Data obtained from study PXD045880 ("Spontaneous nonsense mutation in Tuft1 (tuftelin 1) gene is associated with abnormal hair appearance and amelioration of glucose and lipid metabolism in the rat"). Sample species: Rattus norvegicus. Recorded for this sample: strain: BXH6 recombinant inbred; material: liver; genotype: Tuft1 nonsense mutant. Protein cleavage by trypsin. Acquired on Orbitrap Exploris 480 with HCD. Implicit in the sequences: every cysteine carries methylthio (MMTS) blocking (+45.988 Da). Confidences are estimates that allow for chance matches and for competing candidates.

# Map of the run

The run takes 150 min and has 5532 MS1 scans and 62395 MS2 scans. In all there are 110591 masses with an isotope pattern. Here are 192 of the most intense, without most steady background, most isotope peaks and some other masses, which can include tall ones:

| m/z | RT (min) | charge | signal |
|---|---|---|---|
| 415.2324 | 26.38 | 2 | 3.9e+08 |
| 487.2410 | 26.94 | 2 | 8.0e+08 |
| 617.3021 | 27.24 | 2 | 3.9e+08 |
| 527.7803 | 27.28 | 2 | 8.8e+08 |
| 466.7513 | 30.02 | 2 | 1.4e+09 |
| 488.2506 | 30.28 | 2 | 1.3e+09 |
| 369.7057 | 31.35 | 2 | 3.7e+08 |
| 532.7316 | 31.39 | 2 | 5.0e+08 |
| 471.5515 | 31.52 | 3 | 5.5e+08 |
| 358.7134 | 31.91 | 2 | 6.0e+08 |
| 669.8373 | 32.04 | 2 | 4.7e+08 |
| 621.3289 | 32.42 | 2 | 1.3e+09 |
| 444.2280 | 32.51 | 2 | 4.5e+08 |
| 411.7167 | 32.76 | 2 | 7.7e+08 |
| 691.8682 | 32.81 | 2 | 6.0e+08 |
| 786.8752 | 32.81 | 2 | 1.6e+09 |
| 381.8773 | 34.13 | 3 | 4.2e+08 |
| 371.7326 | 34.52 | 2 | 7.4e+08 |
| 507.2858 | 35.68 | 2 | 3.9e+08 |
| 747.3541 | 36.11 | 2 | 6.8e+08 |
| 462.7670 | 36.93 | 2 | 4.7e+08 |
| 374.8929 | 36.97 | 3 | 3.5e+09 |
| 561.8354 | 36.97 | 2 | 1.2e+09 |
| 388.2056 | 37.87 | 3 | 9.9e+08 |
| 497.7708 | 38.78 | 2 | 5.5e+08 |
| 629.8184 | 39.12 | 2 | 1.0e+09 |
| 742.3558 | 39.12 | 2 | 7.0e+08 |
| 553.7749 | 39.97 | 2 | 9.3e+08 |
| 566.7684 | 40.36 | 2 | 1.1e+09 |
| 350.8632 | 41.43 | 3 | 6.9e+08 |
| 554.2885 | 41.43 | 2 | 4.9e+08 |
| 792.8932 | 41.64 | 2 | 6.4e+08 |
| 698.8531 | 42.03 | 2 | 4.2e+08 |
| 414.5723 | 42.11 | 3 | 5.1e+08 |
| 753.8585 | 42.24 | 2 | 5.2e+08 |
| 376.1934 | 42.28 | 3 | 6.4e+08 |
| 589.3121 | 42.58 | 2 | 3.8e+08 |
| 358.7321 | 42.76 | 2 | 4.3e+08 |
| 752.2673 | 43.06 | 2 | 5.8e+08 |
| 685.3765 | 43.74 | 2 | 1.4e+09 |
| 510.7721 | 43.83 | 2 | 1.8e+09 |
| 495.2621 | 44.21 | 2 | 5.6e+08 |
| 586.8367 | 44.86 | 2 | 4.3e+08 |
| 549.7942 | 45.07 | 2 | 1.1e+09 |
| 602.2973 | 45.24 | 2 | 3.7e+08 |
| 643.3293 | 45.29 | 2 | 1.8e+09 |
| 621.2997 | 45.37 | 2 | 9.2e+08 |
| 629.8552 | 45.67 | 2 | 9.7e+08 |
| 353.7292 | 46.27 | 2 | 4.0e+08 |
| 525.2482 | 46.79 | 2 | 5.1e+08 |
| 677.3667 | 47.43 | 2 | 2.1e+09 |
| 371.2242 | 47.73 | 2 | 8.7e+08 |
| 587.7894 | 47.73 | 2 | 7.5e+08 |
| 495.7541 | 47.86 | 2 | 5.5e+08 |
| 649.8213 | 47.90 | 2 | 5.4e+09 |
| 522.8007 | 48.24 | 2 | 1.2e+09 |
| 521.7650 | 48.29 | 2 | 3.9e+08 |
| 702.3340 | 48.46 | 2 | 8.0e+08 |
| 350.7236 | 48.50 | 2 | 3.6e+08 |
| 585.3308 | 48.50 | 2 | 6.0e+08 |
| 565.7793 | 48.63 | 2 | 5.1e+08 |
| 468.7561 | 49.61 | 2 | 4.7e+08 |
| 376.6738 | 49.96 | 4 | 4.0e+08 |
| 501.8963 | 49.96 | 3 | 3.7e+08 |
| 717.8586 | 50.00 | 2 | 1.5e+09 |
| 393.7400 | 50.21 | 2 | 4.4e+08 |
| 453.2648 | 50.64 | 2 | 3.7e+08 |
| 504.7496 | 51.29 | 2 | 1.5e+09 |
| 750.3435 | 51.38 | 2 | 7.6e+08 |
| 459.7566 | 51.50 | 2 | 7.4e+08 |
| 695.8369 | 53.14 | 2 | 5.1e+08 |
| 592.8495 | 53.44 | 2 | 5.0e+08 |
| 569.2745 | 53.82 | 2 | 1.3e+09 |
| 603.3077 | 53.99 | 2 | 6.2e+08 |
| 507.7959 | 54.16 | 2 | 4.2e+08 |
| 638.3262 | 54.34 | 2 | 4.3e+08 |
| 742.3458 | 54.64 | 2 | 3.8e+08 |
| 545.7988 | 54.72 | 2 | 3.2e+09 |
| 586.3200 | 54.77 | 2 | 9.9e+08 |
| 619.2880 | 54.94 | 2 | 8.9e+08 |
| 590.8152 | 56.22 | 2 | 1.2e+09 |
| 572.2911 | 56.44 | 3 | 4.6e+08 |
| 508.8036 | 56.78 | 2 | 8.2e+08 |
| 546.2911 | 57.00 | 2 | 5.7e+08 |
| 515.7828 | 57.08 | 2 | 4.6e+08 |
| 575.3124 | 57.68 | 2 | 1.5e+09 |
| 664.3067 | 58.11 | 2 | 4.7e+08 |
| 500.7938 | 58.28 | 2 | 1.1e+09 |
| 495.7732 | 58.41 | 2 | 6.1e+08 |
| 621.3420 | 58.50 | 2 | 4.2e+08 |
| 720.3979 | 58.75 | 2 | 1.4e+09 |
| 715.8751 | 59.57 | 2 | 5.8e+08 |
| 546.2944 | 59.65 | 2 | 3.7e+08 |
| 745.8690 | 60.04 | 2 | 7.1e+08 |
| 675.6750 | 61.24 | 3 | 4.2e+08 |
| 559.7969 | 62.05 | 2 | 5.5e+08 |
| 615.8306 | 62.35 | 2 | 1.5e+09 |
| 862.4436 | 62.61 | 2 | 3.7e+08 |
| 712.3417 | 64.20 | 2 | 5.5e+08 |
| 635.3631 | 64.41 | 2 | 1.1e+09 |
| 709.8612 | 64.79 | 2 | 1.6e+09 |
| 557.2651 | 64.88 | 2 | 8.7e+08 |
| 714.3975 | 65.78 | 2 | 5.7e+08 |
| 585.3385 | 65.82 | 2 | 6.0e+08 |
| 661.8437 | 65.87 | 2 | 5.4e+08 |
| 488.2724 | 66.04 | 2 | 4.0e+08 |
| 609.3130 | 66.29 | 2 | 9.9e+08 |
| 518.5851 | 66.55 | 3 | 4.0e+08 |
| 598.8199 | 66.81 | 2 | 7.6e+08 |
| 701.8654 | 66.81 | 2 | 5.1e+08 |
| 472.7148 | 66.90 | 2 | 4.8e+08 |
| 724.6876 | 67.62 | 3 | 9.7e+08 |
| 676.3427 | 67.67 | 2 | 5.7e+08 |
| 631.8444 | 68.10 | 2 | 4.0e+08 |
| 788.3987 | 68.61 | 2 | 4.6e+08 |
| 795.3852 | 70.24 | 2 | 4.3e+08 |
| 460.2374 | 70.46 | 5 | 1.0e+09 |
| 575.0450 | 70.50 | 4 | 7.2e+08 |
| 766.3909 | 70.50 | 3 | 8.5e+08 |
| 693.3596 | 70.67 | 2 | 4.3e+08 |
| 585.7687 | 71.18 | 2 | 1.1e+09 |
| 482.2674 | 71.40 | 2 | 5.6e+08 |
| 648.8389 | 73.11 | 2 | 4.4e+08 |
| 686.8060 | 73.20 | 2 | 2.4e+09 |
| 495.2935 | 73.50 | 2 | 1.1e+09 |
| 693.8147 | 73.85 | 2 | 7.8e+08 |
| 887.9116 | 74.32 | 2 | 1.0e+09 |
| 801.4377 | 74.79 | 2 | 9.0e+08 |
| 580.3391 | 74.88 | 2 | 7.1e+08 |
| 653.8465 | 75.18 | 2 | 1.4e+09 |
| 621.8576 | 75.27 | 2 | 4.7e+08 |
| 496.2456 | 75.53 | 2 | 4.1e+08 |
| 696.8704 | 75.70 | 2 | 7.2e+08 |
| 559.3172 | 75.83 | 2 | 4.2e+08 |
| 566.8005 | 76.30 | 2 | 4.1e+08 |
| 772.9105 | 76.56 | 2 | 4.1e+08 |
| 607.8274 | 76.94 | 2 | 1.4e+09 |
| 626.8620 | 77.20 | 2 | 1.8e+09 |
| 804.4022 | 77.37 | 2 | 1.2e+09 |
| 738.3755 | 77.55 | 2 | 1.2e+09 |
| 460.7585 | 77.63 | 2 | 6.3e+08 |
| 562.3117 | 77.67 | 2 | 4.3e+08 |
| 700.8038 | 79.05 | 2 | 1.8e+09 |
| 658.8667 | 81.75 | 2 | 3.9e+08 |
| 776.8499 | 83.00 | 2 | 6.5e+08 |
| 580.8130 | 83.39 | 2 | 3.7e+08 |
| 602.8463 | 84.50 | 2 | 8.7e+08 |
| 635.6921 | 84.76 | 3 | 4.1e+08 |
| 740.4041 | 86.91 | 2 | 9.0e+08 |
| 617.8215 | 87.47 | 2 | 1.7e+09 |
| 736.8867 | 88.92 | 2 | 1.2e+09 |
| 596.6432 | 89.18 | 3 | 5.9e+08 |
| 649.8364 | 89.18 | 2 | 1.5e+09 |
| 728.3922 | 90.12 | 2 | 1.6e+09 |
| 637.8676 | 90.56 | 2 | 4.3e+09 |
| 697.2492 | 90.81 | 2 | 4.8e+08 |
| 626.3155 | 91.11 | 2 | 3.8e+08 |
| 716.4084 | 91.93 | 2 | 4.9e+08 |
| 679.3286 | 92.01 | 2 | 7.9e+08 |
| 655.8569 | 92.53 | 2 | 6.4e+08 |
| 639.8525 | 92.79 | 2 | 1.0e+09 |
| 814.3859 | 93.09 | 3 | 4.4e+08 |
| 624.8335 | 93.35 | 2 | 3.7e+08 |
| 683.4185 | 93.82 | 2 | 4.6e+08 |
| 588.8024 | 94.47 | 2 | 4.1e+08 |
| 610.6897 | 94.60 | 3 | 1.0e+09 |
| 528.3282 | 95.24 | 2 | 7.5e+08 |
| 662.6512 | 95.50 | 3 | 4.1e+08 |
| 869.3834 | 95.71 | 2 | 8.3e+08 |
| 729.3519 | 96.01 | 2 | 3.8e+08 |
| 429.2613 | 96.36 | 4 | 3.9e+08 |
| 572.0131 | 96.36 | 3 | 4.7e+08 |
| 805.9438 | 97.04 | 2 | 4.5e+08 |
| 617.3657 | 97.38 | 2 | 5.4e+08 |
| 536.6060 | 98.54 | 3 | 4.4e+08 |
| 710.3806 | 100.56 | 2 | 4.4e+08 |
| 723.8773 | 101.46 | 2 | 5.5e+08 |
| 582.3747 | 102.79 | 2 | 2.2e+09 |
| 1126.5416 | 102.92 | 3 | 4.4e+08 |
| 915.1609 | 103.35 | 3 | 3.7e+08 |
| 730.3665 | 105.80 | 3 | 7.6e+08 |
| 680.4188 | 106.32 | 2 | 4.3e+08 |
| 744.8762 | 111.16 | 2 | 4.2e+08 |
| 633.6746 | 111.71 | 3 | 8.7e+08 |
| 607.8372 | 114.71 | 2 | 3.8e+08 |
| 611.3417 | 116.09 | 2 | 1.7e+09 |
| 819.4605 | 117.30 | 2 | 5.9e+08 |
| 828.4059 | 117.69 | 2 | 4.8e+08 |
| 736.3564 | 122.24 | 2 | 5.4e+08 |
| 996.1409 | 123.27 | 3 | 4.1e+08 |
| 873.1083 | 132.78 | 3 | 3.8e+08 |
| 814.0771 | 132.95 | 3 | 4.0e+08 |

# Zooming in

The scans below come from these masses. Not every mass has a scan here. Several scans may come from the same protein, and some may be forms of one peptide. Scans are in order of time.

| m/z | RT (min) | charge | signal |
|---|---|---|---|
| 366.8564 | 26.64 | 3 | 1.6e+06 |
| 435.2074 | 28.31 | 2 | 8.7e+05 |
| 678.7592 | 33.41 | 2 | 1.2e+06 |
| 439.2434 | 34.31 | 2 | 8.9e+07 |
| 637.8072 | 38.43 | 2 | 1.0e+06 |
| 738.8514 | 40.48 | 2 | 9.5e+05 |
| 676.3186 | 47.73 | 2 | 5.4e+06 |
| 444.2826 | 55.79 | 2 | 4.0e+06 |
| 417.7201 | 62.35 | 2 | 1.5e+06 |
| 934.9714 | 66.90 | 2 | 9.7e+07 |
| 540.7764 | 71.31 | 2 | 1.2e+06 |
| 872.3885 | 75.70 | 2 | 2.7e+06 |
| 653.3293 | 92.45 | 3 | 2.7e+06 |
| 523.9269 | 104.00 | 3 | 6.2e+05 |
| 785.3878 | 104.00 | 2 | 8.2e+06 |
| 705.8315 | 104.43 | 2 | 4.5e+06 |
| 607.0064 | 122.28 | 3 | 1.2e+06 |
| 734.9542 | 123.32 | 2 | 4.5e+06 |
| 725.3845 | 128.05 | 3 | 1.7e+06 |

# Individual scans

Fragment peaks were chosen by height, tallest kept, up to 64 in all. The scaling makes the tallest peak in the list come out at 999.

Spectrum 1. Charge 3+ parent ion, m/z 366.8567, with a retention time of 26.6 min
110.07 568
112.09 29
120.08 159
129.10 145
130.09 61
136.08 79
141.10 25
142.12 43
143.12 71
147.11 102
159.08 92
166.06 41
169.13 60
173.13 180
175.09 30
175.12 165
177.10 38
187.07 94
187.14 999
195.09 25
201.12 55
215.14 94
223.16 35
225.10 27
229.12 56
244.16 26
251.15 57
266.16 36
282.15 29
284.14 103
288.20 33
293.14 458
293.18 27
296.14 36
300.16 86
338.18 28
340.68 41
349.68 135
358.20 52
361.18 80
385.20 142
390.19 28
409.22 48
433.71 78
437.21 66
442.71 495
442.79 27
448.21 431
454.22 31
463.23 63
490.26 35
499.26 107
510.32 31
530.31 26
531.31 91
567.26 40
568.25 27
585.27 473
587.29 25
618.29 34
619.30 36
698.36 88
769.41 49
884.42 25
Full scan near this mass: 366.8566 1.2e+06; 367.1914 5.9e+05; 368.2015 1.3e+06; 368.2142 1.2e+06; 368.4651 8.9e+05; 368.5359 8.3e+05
Leading candidate: TLDALHSGER
Confidence in the match: 0.99
Also possible: none
Fragment assignments:
| m/z | ion |
|---|---|
| 187.14 | a(2) |
| 110.07 | Imm-H |
| 442.71 | y(8)++ |
| 585.27 | y(5) |
| 293.14 | y(5)++ |
| 448.21 | y(4) |
| 175.12 | y(1) |
| 385.20 | y(7)++ |
| 349.68 | y(6)++ |
| 499.26 | y(9)++ |
| 284.14 | y(5)-H2O++ |
| 187.07 | int. DA |
| 215.14 | b(2) |
| 159.08 | int. DA-CO |
| 698.36 | y(6) |
| 300.16 | int. LDA |
| 361.18 | y(3) |
| 433.71 | y(8)-H2O++ |
| 437.21 | int. DALH |
| 251.15 | int. LH |
| 229.12 | int. LD |
| 201.12 | int. LD-CO |
| 409.22 | int. ALHS |
| 340.68 | y(6)-H2O++ |
| 567.26 | y(5)-H2O |
| 223.16 | int. LH-CO |
| 112.09 | Imm-R-NH3 |
| 338.18 | int. LHS |
| 225.10 | int. HS |
| 884.42 | y(8) |

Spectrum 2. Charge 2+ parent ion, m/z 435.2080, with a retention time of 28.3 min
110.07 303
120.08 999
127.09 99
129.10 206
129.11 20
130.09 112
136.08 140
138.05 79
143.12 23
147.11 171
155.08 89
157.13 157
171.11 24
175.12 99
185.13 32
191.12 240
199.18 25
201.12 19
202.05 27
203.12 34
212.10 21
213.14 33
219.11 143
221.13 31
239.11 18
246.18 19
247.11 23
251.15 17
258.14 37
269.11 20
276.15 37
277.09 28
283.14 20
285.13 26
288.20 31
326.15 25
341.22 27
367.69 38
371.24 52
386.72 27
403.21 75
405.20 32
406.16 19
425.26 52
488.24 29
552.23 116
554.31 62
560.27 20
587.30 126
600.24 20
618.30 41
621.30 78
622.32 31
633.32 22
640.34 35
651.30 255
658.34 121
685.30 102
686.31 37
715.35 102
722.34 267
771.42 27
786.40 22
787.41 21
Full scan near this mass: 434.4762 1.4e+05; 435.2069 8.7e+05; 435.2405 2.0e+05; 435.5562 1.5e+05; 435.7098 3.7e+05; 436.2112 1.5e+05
Leading candidate: FAVM[Oxidation]EEK
Confidence in the match: 0.99
Also possible: none
Fragment assignments:
| m/z | ion |
|---|---|
| 120.08 | Imm-F |
| 722.34 | y(6) |
| 651.30 | y(5) |
| 191.12 | a(2) |
| 129.10 | y(1)-H2O |
| 147.11 | y(1) |
| 219.11 | b(2) |
| 587.30 | y(5)-CH4SO |
| 658.34 | y(6)-CH4SO |
| 552.23 | y(4) |
| 130.09 | y(1)-NH3 |
| 403.21 | precursor-CH4SO++ |
| 258.14 | y(2)-H2O |
| 276.15 | y(2) |
| 405.20 | y(3) |
| 488.24 | y(4)-CH4SO |
| 277.09 | int. M[Oxidation]E |
| 326.15 | y(5)++ |
| 171.11 | int. AV |
| 143.12 | int. AV-CO |
| 247.11 | int. VM[Oxidation] |

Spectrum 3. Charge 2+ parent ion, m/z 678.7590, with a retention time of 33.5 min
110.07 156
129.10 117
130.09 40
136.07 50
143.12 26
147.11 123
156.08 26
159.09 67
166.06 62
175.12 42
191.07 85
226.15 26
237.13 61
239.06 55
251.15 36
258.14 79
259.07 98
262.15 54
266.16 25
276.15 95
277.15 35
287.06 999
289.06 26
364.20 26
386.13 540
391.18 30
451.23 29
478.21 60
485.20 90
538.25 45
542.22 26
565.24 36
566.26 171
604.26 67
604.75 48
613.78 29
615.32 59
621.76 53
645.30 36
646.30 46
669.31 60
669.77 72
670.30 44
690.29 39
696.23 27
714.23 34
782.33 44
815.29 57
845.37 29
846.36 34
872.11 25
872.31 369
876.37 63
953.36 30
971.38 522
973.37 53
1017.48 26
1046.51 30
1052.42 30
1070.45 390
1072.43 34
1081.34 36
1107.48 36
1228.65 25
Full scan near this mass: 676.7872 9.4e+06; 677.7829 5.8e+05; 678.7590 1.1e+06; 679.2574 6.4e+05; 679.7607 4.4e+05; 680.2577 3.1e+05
Leading candidate: CHVVGTCSSDEK
Confidence in the match: 0.99
Also possible: none
Fragment assignments:
| m/z | ion |
|---|---|
| 287.06 | b(2) |
| 386.13 | b(3) |
| 971.38 | y(9) |
| 1070.45 | y(10) |
| 872.31 | y(8) |
| 110.07 | Imm-H |
| 147.11 | y(1) |
| 129.10 | y(1)-H2O |
| 259.07 | a(2) |
| 276.15 | y(2) |
| 485.20 | b(4) |
| 258.14 | y(2)-H2O |
| 604.26 | y(11)++ |
| 237.13 | int. HV |
| 478.21 | y(4) |
| 815.29 | y(7) |
| 130.09 | y(1)-NH3 |
| 565.24 | y(5) |
| 714.23 | y(6) |
| 391.18 | y(3) |
| 953.36 | y(9)-H2O |
| 696.23 | y(6)-H2O |
| 542.22 | b(5) |

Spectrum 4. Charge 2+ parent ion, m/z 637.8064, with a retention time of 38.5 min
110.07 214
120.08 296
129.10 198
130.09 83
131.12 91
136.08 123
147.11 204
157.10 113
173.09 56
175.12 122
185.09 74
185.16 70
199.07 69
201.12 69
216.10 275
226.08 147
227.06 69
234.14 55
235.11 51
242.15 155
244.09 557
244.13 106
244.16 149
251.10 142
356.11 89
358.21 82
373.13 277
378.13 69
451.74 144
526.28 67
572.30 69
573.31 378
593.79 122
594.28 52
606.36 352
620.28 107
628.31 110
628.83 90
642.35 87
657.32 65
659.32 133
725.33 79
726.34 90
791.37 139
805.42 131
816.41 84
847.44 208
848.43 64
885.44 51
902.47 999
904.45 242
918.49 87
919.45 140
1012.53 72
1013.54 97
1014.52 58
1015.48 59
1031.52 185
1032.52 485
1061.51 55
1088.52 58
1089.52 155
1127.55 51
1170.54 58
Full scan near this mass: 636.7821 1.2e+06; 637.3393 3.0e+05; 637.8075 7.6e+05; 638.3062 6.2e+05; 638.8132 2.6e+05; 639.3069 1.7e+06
Leading candidate: NEEPYGNLNPK
Confidence in the match: 0.99
Also possible: none
Fragment assignments:
| m/z | ion |
|---|---|
| 902.47 | y(8) |
| 244.09 | b(2) |
| 373.13 | b(3) |
| 216.10 | a(2) |
| 147.11 | y(1) |
| 129.10 | y(1)-H2O |
| 1031.52 | y(9) |
| 226.08 | b(2)-H2O |
| 451.74 | y(8)++ |
| 659.32 | int. PYGNLN |
| 805.42 | y(7) |
| 136.08 | Imm-Y |
| 356.11 | b(3)-NH3 |
| 642.35 | y(6) |
| 130.09 | y(1)-NH3 |
| 358.21 | y(3) |
| 227.06 | b(2)-NH3 |
| 885.44 | y(8)-NH3 |

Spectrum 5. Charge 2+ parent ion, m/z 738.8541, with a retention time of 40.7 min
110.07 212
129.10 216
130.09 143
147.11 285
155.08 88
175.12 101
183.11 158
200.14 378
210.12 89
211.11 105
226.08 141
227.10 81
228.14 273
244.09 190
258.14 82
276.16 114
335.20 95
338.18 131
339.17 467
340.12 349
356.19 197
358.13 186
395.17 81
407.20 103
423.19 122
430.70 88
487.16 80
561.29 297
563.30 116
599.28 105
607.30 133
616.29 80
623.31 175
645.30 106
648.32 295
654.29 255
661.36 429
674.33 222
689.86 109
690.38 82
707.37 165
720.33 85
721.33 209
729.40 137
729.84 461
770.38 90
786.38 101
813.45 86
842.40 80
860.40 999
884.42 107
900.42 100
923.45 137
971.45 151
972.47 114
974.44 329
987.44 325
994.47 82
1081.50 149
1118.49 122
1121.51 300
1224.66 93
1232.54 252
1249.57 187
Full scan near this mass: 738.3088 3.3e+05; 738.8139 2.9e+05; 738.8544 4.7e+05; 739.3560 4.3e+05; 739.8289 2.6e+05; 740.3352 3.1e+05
Leading candidate: QVQFNPDSPETSK
Confidence in the match: 0.99
Also possible: none
Fragment assignments:
| m/z | ion |
|---|---|
| 860.40 | y(8) |
| 339.17 | b(3)-NH3 |
| 729.84 | precursor-H2O++ |
| 200.14 | a(2) |
| 974.44 | y(9) |
| 1121.51 | y(10) |
| 561.29 | y(5) |
| 648.32 | y(6) |
| 147.11 | y(1) |
| 228.14 | b(2) |
| 1232.54 | y(11)-NH3 |
| 129.10 | y(1)-H2O |
| 356.19 | b(3) |
| 1249.57 | y(11) |
| 130.09 | y(1)-NH3 |
| 338.18 | b(3)-H2O |
| 211.11 | b(2)-NH3 |
| 335.20 | y(3) |
| 210.12 | b(2)-H2O |
| 430.70 | y(8)++ |
| 227.10 | int. PE |
| 616.29 | y(11)-H2O++ |

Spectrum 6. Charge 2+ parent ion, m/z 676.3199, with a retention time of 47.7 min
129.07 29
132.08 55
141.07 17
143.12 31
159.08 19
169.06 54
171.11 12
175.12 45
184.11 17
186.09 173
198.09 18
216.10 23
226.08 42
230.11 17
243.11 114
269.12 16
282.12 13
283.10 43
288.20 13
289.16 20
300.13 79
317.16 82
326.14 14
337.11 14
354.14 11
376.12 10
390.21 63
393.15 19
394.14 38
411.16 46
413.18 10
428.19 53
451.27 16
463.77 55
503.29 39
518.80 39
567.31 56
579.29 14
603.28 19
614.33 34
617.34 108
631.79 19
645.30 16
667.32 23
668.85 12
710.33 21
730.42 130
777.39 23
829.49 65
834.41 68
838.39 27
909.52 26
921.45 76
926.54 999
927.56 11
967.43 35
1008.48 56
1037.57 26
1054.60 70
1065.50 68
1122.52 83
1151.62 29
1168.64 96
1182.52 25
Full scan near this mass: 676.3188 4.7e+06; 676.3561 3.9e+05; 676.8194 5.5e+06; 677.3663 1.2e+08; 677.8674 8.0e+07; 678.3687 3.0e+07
Leading candidate: AGTGGSSGYYYLR
Confidence in the match: 0.99
Also possible: none
Fragment assignments:
| m/z | ion |
|---|---|
| 1122.52 | y(10) |
| 921.45 | y(7) |
| 1065.50 | y(9) |
| 834.41 | y(6) |
| 1008.48 | y(8) |
| 175.12 | y(1) |
| 614.33 | y(4) |
| 129.07 | b(2) |
| 777.39 | y(5) |
| 667.32 | precursor-H2O++ |
| 603.28 | y(11)-H2O++ |
| 631.79 | y(12)-H2O++ |
| 230.11 | b(3) |
| 269.12 | b(4)-H2O |
| 326.14 | b(5)-H2O |
| 288.20 | y(2) |
| 413.18 | b(6)-H2O |

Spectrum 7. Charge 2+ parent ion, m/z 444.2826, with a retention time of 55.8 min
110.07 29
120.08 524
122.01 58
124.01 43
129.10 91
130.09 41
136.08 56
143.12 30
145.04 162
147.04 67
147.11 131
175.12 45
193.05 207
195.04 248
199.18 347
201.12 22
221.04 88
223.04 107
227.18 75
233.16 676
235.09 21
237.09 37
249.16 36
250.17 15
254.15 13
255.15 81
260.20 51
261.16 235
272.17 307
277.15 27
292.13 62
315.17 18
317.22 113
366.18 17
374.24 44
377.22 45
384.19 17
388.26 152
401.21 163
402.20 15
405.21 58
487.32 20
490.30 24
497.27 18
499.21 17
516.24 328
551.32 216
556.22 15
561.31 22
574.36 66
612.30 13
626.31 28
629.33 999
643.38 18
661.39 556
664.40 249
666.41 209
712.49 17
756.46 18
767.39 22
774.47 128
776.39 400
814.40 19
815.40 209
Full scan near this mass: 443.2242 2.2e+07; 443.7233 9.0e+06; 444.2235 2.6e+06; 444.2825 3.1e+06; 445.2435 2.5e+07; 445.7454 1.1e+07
Leading candidate: LLSSLGGIK
Confidence in the match: 0.99
Also possible: none
Fragment assignments:
| m/z | ion |
|---|---|
| 661.39 | y(7) |
| 199.18 | a(2) |
| 147.11 | y(1) |
| 774.47 | y(8) |
| 317.22 | y(3) |
| 129.10 | y(1)-H2O |
| 227.18 | b(2) |
| 574.36 | y(6) |
| 260.20 | y(2) |
| 374.24 | y(4) |
| 130.09 | y(1)-NH3 |
| 487.32 | y(5) |
| 643.38 | y(7)-H2O |
| 756.46 | y(8)-H2O |

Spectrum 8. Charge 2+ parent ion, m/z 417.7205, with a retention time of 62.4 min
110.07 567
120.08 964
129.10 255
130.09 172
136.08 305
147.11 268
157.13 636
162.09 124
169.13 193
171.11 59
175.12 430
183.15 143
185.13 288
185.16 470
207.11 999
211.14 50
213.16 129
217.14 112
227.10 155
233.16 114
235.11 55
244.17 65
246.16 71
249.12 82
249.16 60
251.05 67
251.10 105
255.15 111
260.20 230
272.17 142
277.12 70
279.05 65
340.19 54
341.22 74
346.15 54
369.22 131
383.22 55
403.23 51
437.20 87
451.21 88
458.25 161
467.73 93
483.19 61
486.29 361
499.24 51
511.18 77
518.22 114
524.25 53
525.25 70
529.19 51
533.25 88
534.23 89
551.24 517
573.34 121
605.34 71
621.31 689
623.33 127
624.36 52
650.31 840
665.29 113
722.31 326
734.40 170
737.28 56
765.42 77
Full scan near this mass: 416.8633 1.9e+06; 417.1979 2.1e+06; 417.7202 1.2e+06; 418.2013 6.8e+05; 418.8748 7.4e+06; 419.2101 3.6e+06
Leading candidate: ALVNCLR
Confidence in the match: 0.95
Also possible: none
Fragment assignments:
| m/z | ion |
|---|---|
| 650.31 | y(5) |
| 157.13 | a(2) |
| 551.24 | y(4) |
| 175.12 | y(1) |
| 185.13 | b(2) |
| 437.20 | y(3) |
Probably mixed in: IGFCPPR (2+, m/z 418.20): b(2) 171.11, y(2) 272.17, y(3) 369.22, y(4) 518.22, y(5) 665.29, y(6) 722.31

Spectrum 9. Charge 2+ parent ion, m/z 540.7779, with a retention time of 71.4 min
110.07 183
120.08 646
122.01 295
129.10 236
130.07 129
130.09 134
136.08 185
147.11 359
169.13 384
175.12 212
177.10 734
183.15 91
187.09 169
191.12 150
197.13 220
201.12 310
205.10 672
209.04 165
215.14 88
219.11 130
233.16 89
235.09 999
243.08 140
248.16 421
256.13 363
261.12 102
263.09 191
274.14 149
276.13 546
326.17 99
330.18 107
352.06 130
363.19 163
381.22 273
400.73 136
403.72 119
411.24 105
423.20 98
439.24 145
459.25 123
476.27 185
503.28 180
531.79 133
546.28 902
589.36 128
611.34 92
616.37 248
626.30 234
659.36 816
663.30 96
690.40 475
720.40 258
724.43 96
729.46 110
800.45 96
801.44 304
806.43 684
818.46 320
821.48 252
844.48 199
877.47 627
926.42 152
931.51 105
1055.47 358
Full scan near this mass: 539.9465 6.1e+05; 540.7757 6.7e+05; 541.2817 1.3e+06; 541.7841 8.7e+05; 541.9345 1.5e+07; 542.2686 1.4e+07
Leading candidate: CLQTLLDTK
Confidence in the match: 0.99
Also possible: none
Fragment assignments:
| m/z | ion |
|---|---|
| 235.09 | a(2) |
| 690.40 | y(6) |
| 248.16 | y(2) |
| 147.11 | y(1) |
| 818.46 | y(7) |
| 801.44 | y(7)-NH3 |
| 122.01 | a(1) |
| 129.10 | y(1)-H2O |
| 263.09 | b(2) |
| 476.27 | y(4) |
| 363.19 | y(3) |
| 400.73 | y(7)-H2O++ |
| 130.09 | y(1)-NH3 |
| 589.36 | y(5) |
| 459.25 | y(4)-NH3 |
| 800.45 | y(7)-H2O |
Probably mixed in: CSDILNEIK (2+, m/z 540.75): b(3) 352.06, y(4) 503.28, y(5) 616.37, y(7) 844.48, y(8) 931.51

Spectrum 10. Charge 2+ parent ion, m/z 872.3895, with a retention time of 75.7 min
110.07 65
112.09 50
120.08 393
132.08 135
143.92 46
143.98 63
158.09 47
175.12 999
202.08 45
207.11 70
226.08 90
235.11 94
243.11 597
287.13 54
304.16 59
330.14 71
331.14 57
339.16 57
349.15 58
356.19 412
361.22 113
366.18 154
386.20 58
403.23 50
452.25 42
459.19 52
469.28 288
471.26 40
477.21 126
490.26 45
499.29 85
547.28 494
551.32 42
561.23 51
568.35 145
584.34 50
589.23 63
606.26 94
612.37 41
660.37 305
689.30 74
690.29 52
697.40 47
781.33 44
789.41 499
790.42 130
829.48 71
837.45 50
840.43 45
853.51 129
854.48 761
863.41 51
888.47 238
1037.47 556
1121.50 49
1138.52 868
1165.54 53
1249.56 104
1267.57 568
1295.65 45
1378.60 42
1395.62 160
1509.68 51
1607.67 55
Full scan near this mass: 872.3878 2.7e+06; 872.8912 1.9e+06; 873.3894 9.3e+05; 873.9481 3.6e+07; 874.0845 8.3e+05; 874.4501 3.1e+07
Leading candidate: FSNQETCVEIGESVR
Confidence in the match: 0.99
Also possible: none
Fragment assignments:
| m/z | ion |
|---|---|
| 175.12 | y(1) |
| 1138.52 | y(10) |
| 243.11 | int. NQ |
| 1267.57 | y(11) |
| 1037.47 | y(9) |
| 789.41 | y(7) |
| 547.28 | y(5) |
| 120.08 | Imm-F |
| 660.37 | y(6) |
| 888.47 | y(8) |
| 1395.62 | y(12) |
| 477.21 | b(4) |
| 361.22 | y(3) |
| 1249.56 | y(11)-H2O |
| 235.11 | b(2) |
| 606.26 | b(5) |
| 689.30 | y(12)-H2O++ |
| 330.14 | int. SNQ |
| 207.11 | a(2) |
| 589.23 | b(5)-NH3 |
| 349.15 | b(3) |
| 386.20 | y(7)-H2O++ |
| 331.14 | b(3)-H2O |
| 1509.68 | y(13) |
| 112.09 | Imm-R-NH3 |
| 1121.50 | y(10)-NH3 |
| 158.09 | y(1)-NH3 |
| 202.08 | int. SN |
| 490.26 | y(4) |
| 1378.60 | y(12)-NH3 |

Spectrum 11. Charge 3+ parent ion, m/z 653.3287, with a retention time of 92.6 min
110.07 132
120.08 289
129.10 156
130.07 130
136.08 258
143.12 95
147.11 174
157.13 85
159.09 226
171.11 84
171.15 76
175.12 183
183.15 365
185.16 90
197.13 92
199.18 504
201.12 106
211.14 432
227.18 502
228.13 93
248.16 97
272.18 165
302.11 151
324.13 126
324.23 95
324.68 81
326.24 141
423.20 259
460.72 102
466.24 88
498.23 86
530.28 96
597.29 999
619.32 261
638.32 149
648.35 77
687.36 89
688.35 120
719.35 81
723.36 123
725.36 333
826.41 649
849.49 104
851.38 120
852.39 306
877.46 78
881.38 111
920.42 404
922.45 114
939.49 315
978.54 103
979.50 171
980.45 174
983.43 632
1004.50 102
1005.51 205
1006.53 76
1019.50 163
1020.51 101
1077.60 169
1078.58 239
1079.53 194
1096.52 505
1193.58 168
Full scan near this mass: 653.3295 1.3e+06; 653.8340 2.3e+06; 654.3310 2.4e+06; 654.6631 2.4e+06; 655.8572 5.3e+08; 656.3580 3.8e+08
Leading candidate: GHEVPVWDVLTSNYVSR
Confidence in the match: 0.99
Also possible: none
Fragment assignments:
| m/z | ion |
|---|---|
| 826.41 | y(7) |
| 920.42 | b(8) |
| 725.36 | y(6) |
| 939.49 | y(8) |
| 619.32 | b(6) |
| 423.20 | b(4) |
| 136.08 | Imm-Y |
| 159.09 | Imm-W |
| 175.12 | y(1) |
| 1019.50 | b(9) |
| 638.32 | y(5) |
| 110.07 | Imm-H |
| 324.13 | b(3) |
| 460.72 | b(8)++ |
| 498.23 | int. PVWD |

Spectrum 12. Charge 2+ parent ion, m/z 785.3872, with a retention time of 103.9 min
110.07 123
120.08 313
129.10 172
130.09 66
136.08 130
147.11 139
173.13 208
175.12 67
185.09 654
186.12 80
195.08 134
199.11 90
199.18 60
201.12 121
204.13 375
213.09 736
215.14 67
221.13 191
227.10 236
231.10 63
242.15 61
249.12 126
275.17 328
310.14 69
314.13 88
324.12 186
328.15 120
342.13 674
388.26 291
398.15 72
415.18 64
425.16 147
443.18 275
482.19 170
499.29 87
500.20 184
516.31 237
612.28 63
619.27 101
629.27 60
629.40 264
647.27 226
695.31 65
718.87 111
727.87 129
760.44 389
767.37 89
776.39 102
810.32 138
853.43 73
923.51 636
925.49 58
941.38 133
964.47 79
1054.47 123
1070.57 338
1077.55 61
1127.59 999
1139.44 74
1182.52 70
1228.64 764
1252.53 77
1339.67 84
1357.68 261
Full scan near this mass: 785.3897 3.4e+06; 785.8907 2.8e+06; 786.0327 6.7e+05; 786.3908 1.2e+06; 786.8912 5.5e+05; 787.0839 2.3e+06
Leading candidate: DPETGFYMLQLAGK
Confidence in the match: 0.99
Also possible: none
Fragment assignments:
| m/z | ion |
|---|---|
| 1127.59 | y(10) |
| 1228.64 | y(11) |
| 213.09 | b(2) |
| 342.13 | b(3) |
| 185.09 | a(2) |
| 923.51 | y(8) |
| 760.44 | y(7) |
| 204.13 | y(2) |
| 1070.57 | y(9) |
| 275.17 | y(3) |
| 120.08 | Imm-F |
| 388.26 | y(4) |
| 443.18 | b(4) |
| 629.40 | y(6) |
| 1357.68 | y(12) |
| 516.31 | y(5) |
| 227.10 | int. PE |
| 647.27 | b(6) |
| 324.12 | b(3)-H2O |
| 500.20 | b(5) |
| 129.10 | y(1)-H2O |
| 482.19 | b(5)-H2O |
| 425.16 | b(4)-H2O |
| 147.11 | y(1) |
| 810.32 | b(7) |
| 195.08 | b(2)-H2O |
| 941.38 | b(8) |
| 136.08 | Imm-Y |
| 727.87 | y(13)++ |
| 328.15 | int. PET |
| 718.87 | y(13)-H2O++ |
| 776.39 | precursor-H2O++ |
| 619.27 | a(6) |
| 199.11 | int. PE-CO |
| 314.13 | a(3) |
| 499.29 | y(5)-NH3 |
| 1339.67 | y(12)-H2O |
| 186.12 | y(2)-H2O |
| 1182.52 | b(10) |
| 310.14 | int. PET-H2O |
| 130.09 | y(1)-NH3 |
| 415.18 | a(4) |
| 231.10 | int. ET |
| 242.15 | int. LQ |

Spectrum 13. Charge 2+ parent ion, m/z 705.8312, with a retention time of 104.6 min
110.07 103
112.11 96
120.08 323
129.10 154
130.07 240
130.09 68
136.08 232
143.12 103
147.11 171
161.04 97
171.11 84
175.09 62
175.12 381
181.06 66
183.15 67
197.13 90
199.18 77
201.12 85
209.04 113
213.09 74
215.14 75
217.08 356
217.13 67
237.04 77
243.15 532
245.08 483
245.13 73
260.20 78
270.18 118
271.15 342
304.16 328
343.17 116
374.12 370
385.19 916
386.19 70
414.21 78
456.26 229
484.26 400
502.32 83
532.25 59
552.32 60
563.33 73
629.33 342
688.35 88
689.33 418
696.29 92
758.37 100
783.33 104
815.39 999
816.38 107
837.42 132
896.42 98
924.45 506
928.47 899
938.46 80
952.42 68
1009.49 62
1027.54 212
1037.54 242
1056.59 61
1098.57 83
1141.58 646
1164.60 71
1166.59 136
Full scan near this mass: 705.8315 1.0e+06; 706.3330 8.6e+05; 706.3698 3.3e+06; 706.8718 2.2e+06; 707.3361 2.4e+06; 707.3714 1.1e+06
Leading candidate: DEELSCSVLELK
Confidence in the match: 0.99
Also possible: none
Fragment assignments:
| m/z | ion |
|---|---|
| 924.45 | y(8) |
| 245.08 | b(2) |
| 374.12 | b(3) |
| 217.08 | a(2) |
| 1037.54 | y(9) |
| 147.11 | y(1) |
| 129.10 | y(1)-H2O |
| 1166.59 | y(10) |
| 837.42 | y(7) |
| 502.32 | y(4) |
| 260.20 | y(2) |
| 130.09 | y(1)-NH3 |

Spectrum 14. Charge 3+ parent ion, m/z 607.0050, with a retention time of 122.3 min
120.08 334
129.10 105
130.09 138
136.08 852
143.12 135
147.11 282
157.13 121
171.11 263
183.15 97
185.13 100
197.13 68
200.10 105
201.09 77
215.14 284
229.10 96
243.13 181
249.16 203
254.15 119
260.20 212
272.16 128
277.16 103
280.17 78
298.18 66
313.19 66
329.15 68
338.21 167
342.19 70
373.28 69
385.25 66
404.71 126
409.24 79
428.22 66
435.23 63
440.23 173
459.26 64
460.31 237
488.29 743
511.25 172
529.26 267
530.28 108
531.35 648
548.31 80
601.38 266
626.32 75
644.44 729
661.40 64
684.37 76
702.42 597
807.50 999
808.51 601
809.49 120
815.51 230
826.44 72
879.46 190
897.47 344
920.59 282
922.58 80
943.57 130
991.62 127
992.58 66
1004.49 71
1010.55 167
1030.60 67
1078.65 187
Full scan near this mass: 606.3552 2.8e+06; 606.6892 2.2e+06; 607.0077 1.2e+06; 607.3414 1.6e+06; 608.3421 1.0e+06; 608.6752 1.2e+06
Leading candidate: ELLAQFSSGALTLPMLK
Confidence in the match: 0.99
Also possible: none
Fragment assignments:
| m/z | ion |
|---|---|
| 488.29 | y(4) |
| 702.42 | y(6) |
| 120.08 | Imm-F |
| 215.14 | a(2) |
| 147.11 | y(1) |
| 601.38 | y(5) |
| 815.51 | y(7) |
| 260.20 | y(2) |
| 243.13 | b(2) |
| 338.21 | b(3)-H2O |
| 130.09 | y(1)-NH3 |
| 943.57 | y(9) |
| 129.10 | y(1)-H2O |
| 409.24 | b(4)-H2O |
| 684.37 | b(6)-H2O |
| 1004.49 | b(10) |
| 342.19 | int. LPM |
| 1030.60 | y(10) |
| 313.19 | int. LAQ |

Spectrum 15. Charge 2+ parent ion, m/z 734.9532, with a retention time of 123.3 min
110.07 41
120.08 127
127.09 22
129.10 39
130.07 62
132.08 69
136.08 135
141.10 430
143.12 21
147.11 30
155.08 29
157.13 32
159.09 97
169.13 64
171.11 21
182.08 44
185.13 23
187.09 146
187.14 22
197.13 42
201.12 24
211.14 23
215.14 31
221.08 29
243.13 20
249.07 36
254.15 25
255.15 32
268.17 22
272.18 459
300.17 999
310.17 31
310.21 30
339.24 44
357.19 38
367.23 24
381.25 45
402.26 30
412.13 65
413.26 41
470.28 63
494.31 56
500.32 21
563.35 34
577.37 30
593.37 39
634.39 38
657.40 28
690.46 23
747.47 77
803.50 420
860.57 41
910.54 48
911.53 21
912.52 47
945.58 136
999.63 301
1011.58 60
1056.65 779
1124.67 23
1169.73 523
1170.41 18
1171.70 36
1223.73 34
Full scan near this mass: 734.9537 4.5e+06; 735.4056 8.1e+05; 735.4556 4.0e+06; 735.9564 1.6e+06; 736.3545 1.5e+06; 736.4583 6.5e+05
Leading candidate: LWIGPVPLVALYK
Confidence in the match: 0.99
Also possible: none
Fragment assignments:
| m/z | ion |
|---|---|
| 300.17 | b(2) |
| 1056.65 | y(10) |
| 1169.73 | y(11) |
| 272.18 | a(2) |
| 803.50 | y(7) |
| 999.63 | y(9) |
| 136.08 | Imm-Y |
| 159.09 | Imm-W |
| 169.13 | int. PV-CO |
| 470.28 | b(4) |
| 381.25 | int. PLVA |
| 197.13 | int. PV |
| 413.26 | b(3) |
| 129.10 | y(1)-H2O |
| 593.37 | y(5) |
| 357.19 | int. WIG |
| 157.13 | int. AL-CO |
| 310.17 | y(2) |
| 577.37 | int. PVPLVA |
| 310.21 | int. VPL |
| 147.11 | y(1) |
| 402.26 | y(7)++ |
| 155.08 | int. GP |
| 657.40 | int. PLVALY |
| 254.15 | int. GPV |
| 367.23 | int. IGPV |
| 211.14 | int. PL |
| 185.13 | int. AL |
| 127.09 | int. GP-CO |
| 268.17 | int. IGP |
| 143.12 | int. IG-CO |
| 500.32 | y(9)++ |
| 171.11 | int. IG |

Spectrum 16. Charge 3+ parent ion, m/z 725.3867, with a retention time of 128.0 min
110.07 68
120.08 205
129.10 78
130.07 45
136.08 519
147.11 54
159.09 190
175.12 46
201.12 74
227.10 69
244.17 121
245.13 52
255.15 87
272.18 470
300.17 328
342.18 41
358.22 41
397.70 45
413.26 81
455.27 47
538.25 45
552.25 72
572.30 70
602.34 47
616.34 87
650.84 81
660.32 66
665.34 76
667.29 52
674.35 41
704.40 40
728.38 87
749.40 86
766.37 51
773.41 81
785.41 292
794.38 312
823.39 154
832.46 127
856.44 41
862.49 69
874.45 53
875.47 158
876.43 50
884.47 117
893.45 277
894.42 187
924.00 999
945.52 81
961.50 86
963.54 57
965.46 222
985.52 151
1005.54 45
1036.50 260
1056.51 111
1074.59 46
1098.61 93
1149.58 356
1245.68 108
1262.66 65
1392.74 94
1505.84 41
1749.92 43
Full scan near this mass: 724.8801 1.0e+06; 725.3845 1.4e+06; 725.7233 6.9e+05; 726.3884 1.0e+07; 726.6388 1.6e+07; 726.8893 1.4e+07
Leading candidate: LGCQIVLTPELEGAEFALPK
Confidence in the match: 0.90
Also possible: none
Fragment assignments:
| m/z | ion |
|---|---|
| 120.08 | Imm-F |
| 832.46 | y(8) |
| 244.17 | y(2) |
| 961.50 | y(9) |
| 773.41 | b(7) |
| 650.84 | y(12)++ |
| 129.10 | y(1)-H2O |
| 660.32 | b(6) |
| 147.11 | y(1) |
| 874.45 | b(8) |
| 1074.59 | y(10) |
| 856.44 | b(8)-H2O |
| 704.40 | y(6) |
Probably mixed in: WLLAAAGVEFDEK (2+, m/z 724.88): b(2) 300.17, b(3) 413.26, y(4) 538.25, y(5) 667.29, y(7) 823.39, y(8) 894.42, y(9) 965.46, y(10) 1036.50, y(11) 1149.58, y(12) 1262.66

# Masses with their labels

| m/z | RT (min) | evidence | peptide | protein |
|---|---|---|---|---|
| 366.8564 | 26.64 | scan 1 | TLDALHSGER | Eppk1 |
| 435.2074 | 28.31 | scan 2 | FAVM[Oxidation]EEK | Cyp4v2 |
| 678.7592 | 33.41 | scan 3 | CHVVGTCSSDEK | Ptgr3 |
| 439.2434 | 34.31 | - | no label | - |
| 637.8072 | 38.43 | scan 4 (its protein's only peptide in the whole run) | NEEPYGNLNPK | Pi4k2a (rests on one peptide) |
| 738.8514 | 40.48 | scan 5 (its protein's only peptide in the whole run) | QVQFNPDSPETSK | Map3k2 (rests on one peptide) |
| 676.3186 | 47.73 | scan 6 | AGTGGSSGYYYLR | Tdo2 |
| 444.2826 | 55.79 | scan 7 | LLSSLGGIK | Gcn1 |
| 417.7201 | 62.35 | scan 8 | ALVNCLR | Carboxylic ester hydrolase (A6IYL6) |
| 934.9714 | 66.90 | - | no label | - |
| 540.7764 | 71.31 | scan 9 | CLQTLLDTK | Gcn1 |
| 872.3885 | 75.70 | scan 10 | FSNQETCVEIGESVR | Prps1 |
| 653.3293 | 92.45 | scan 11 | GHEVPVWDVLTSNYVSR | Eppk1 |
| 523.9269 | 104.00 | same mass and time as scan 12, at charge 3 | DPETGFYMLQLAGK | Eppk1 |
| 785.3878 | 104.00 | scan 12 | DPETGFYMLQLAGK | Eppk1 |
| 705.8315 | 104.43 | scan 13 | DEELSCSVLELK | Serpina3k (or a close relative) |
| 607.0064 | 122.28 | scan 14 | ELLAQFSSGALTLPMLK | Eppk1 |
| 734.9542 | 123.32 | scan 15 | LWIGPVPLVALYK | Cyp4v2 |
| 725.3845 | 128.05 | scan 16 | LGCQIVLTPELEGAEFALPK | Fdx2 |

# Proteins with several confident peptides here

- Scans 1, 11, 12 and 14: 4 peptides of Epiplakin 1 (Eppk1, A0A8I6AHY5). These scans cover residues 1877-1886, 2415-2428, 2531-2547 and 2552-2568 of its 4488 residues.
- Scans 2 and 15: 2 peptides of Cytochrome P450 4V2 (Cyp4v2, A2RRT9). These scans cover residues 92-104 and 472-478 of its 525 residues.
- Scans 7 and 9: 2 peptides of Stalled ribosome sensor GCN1 (Gcn1, F1LRI5). These scans cover residues 591-599 and 1595-1603 of its 2671 residues.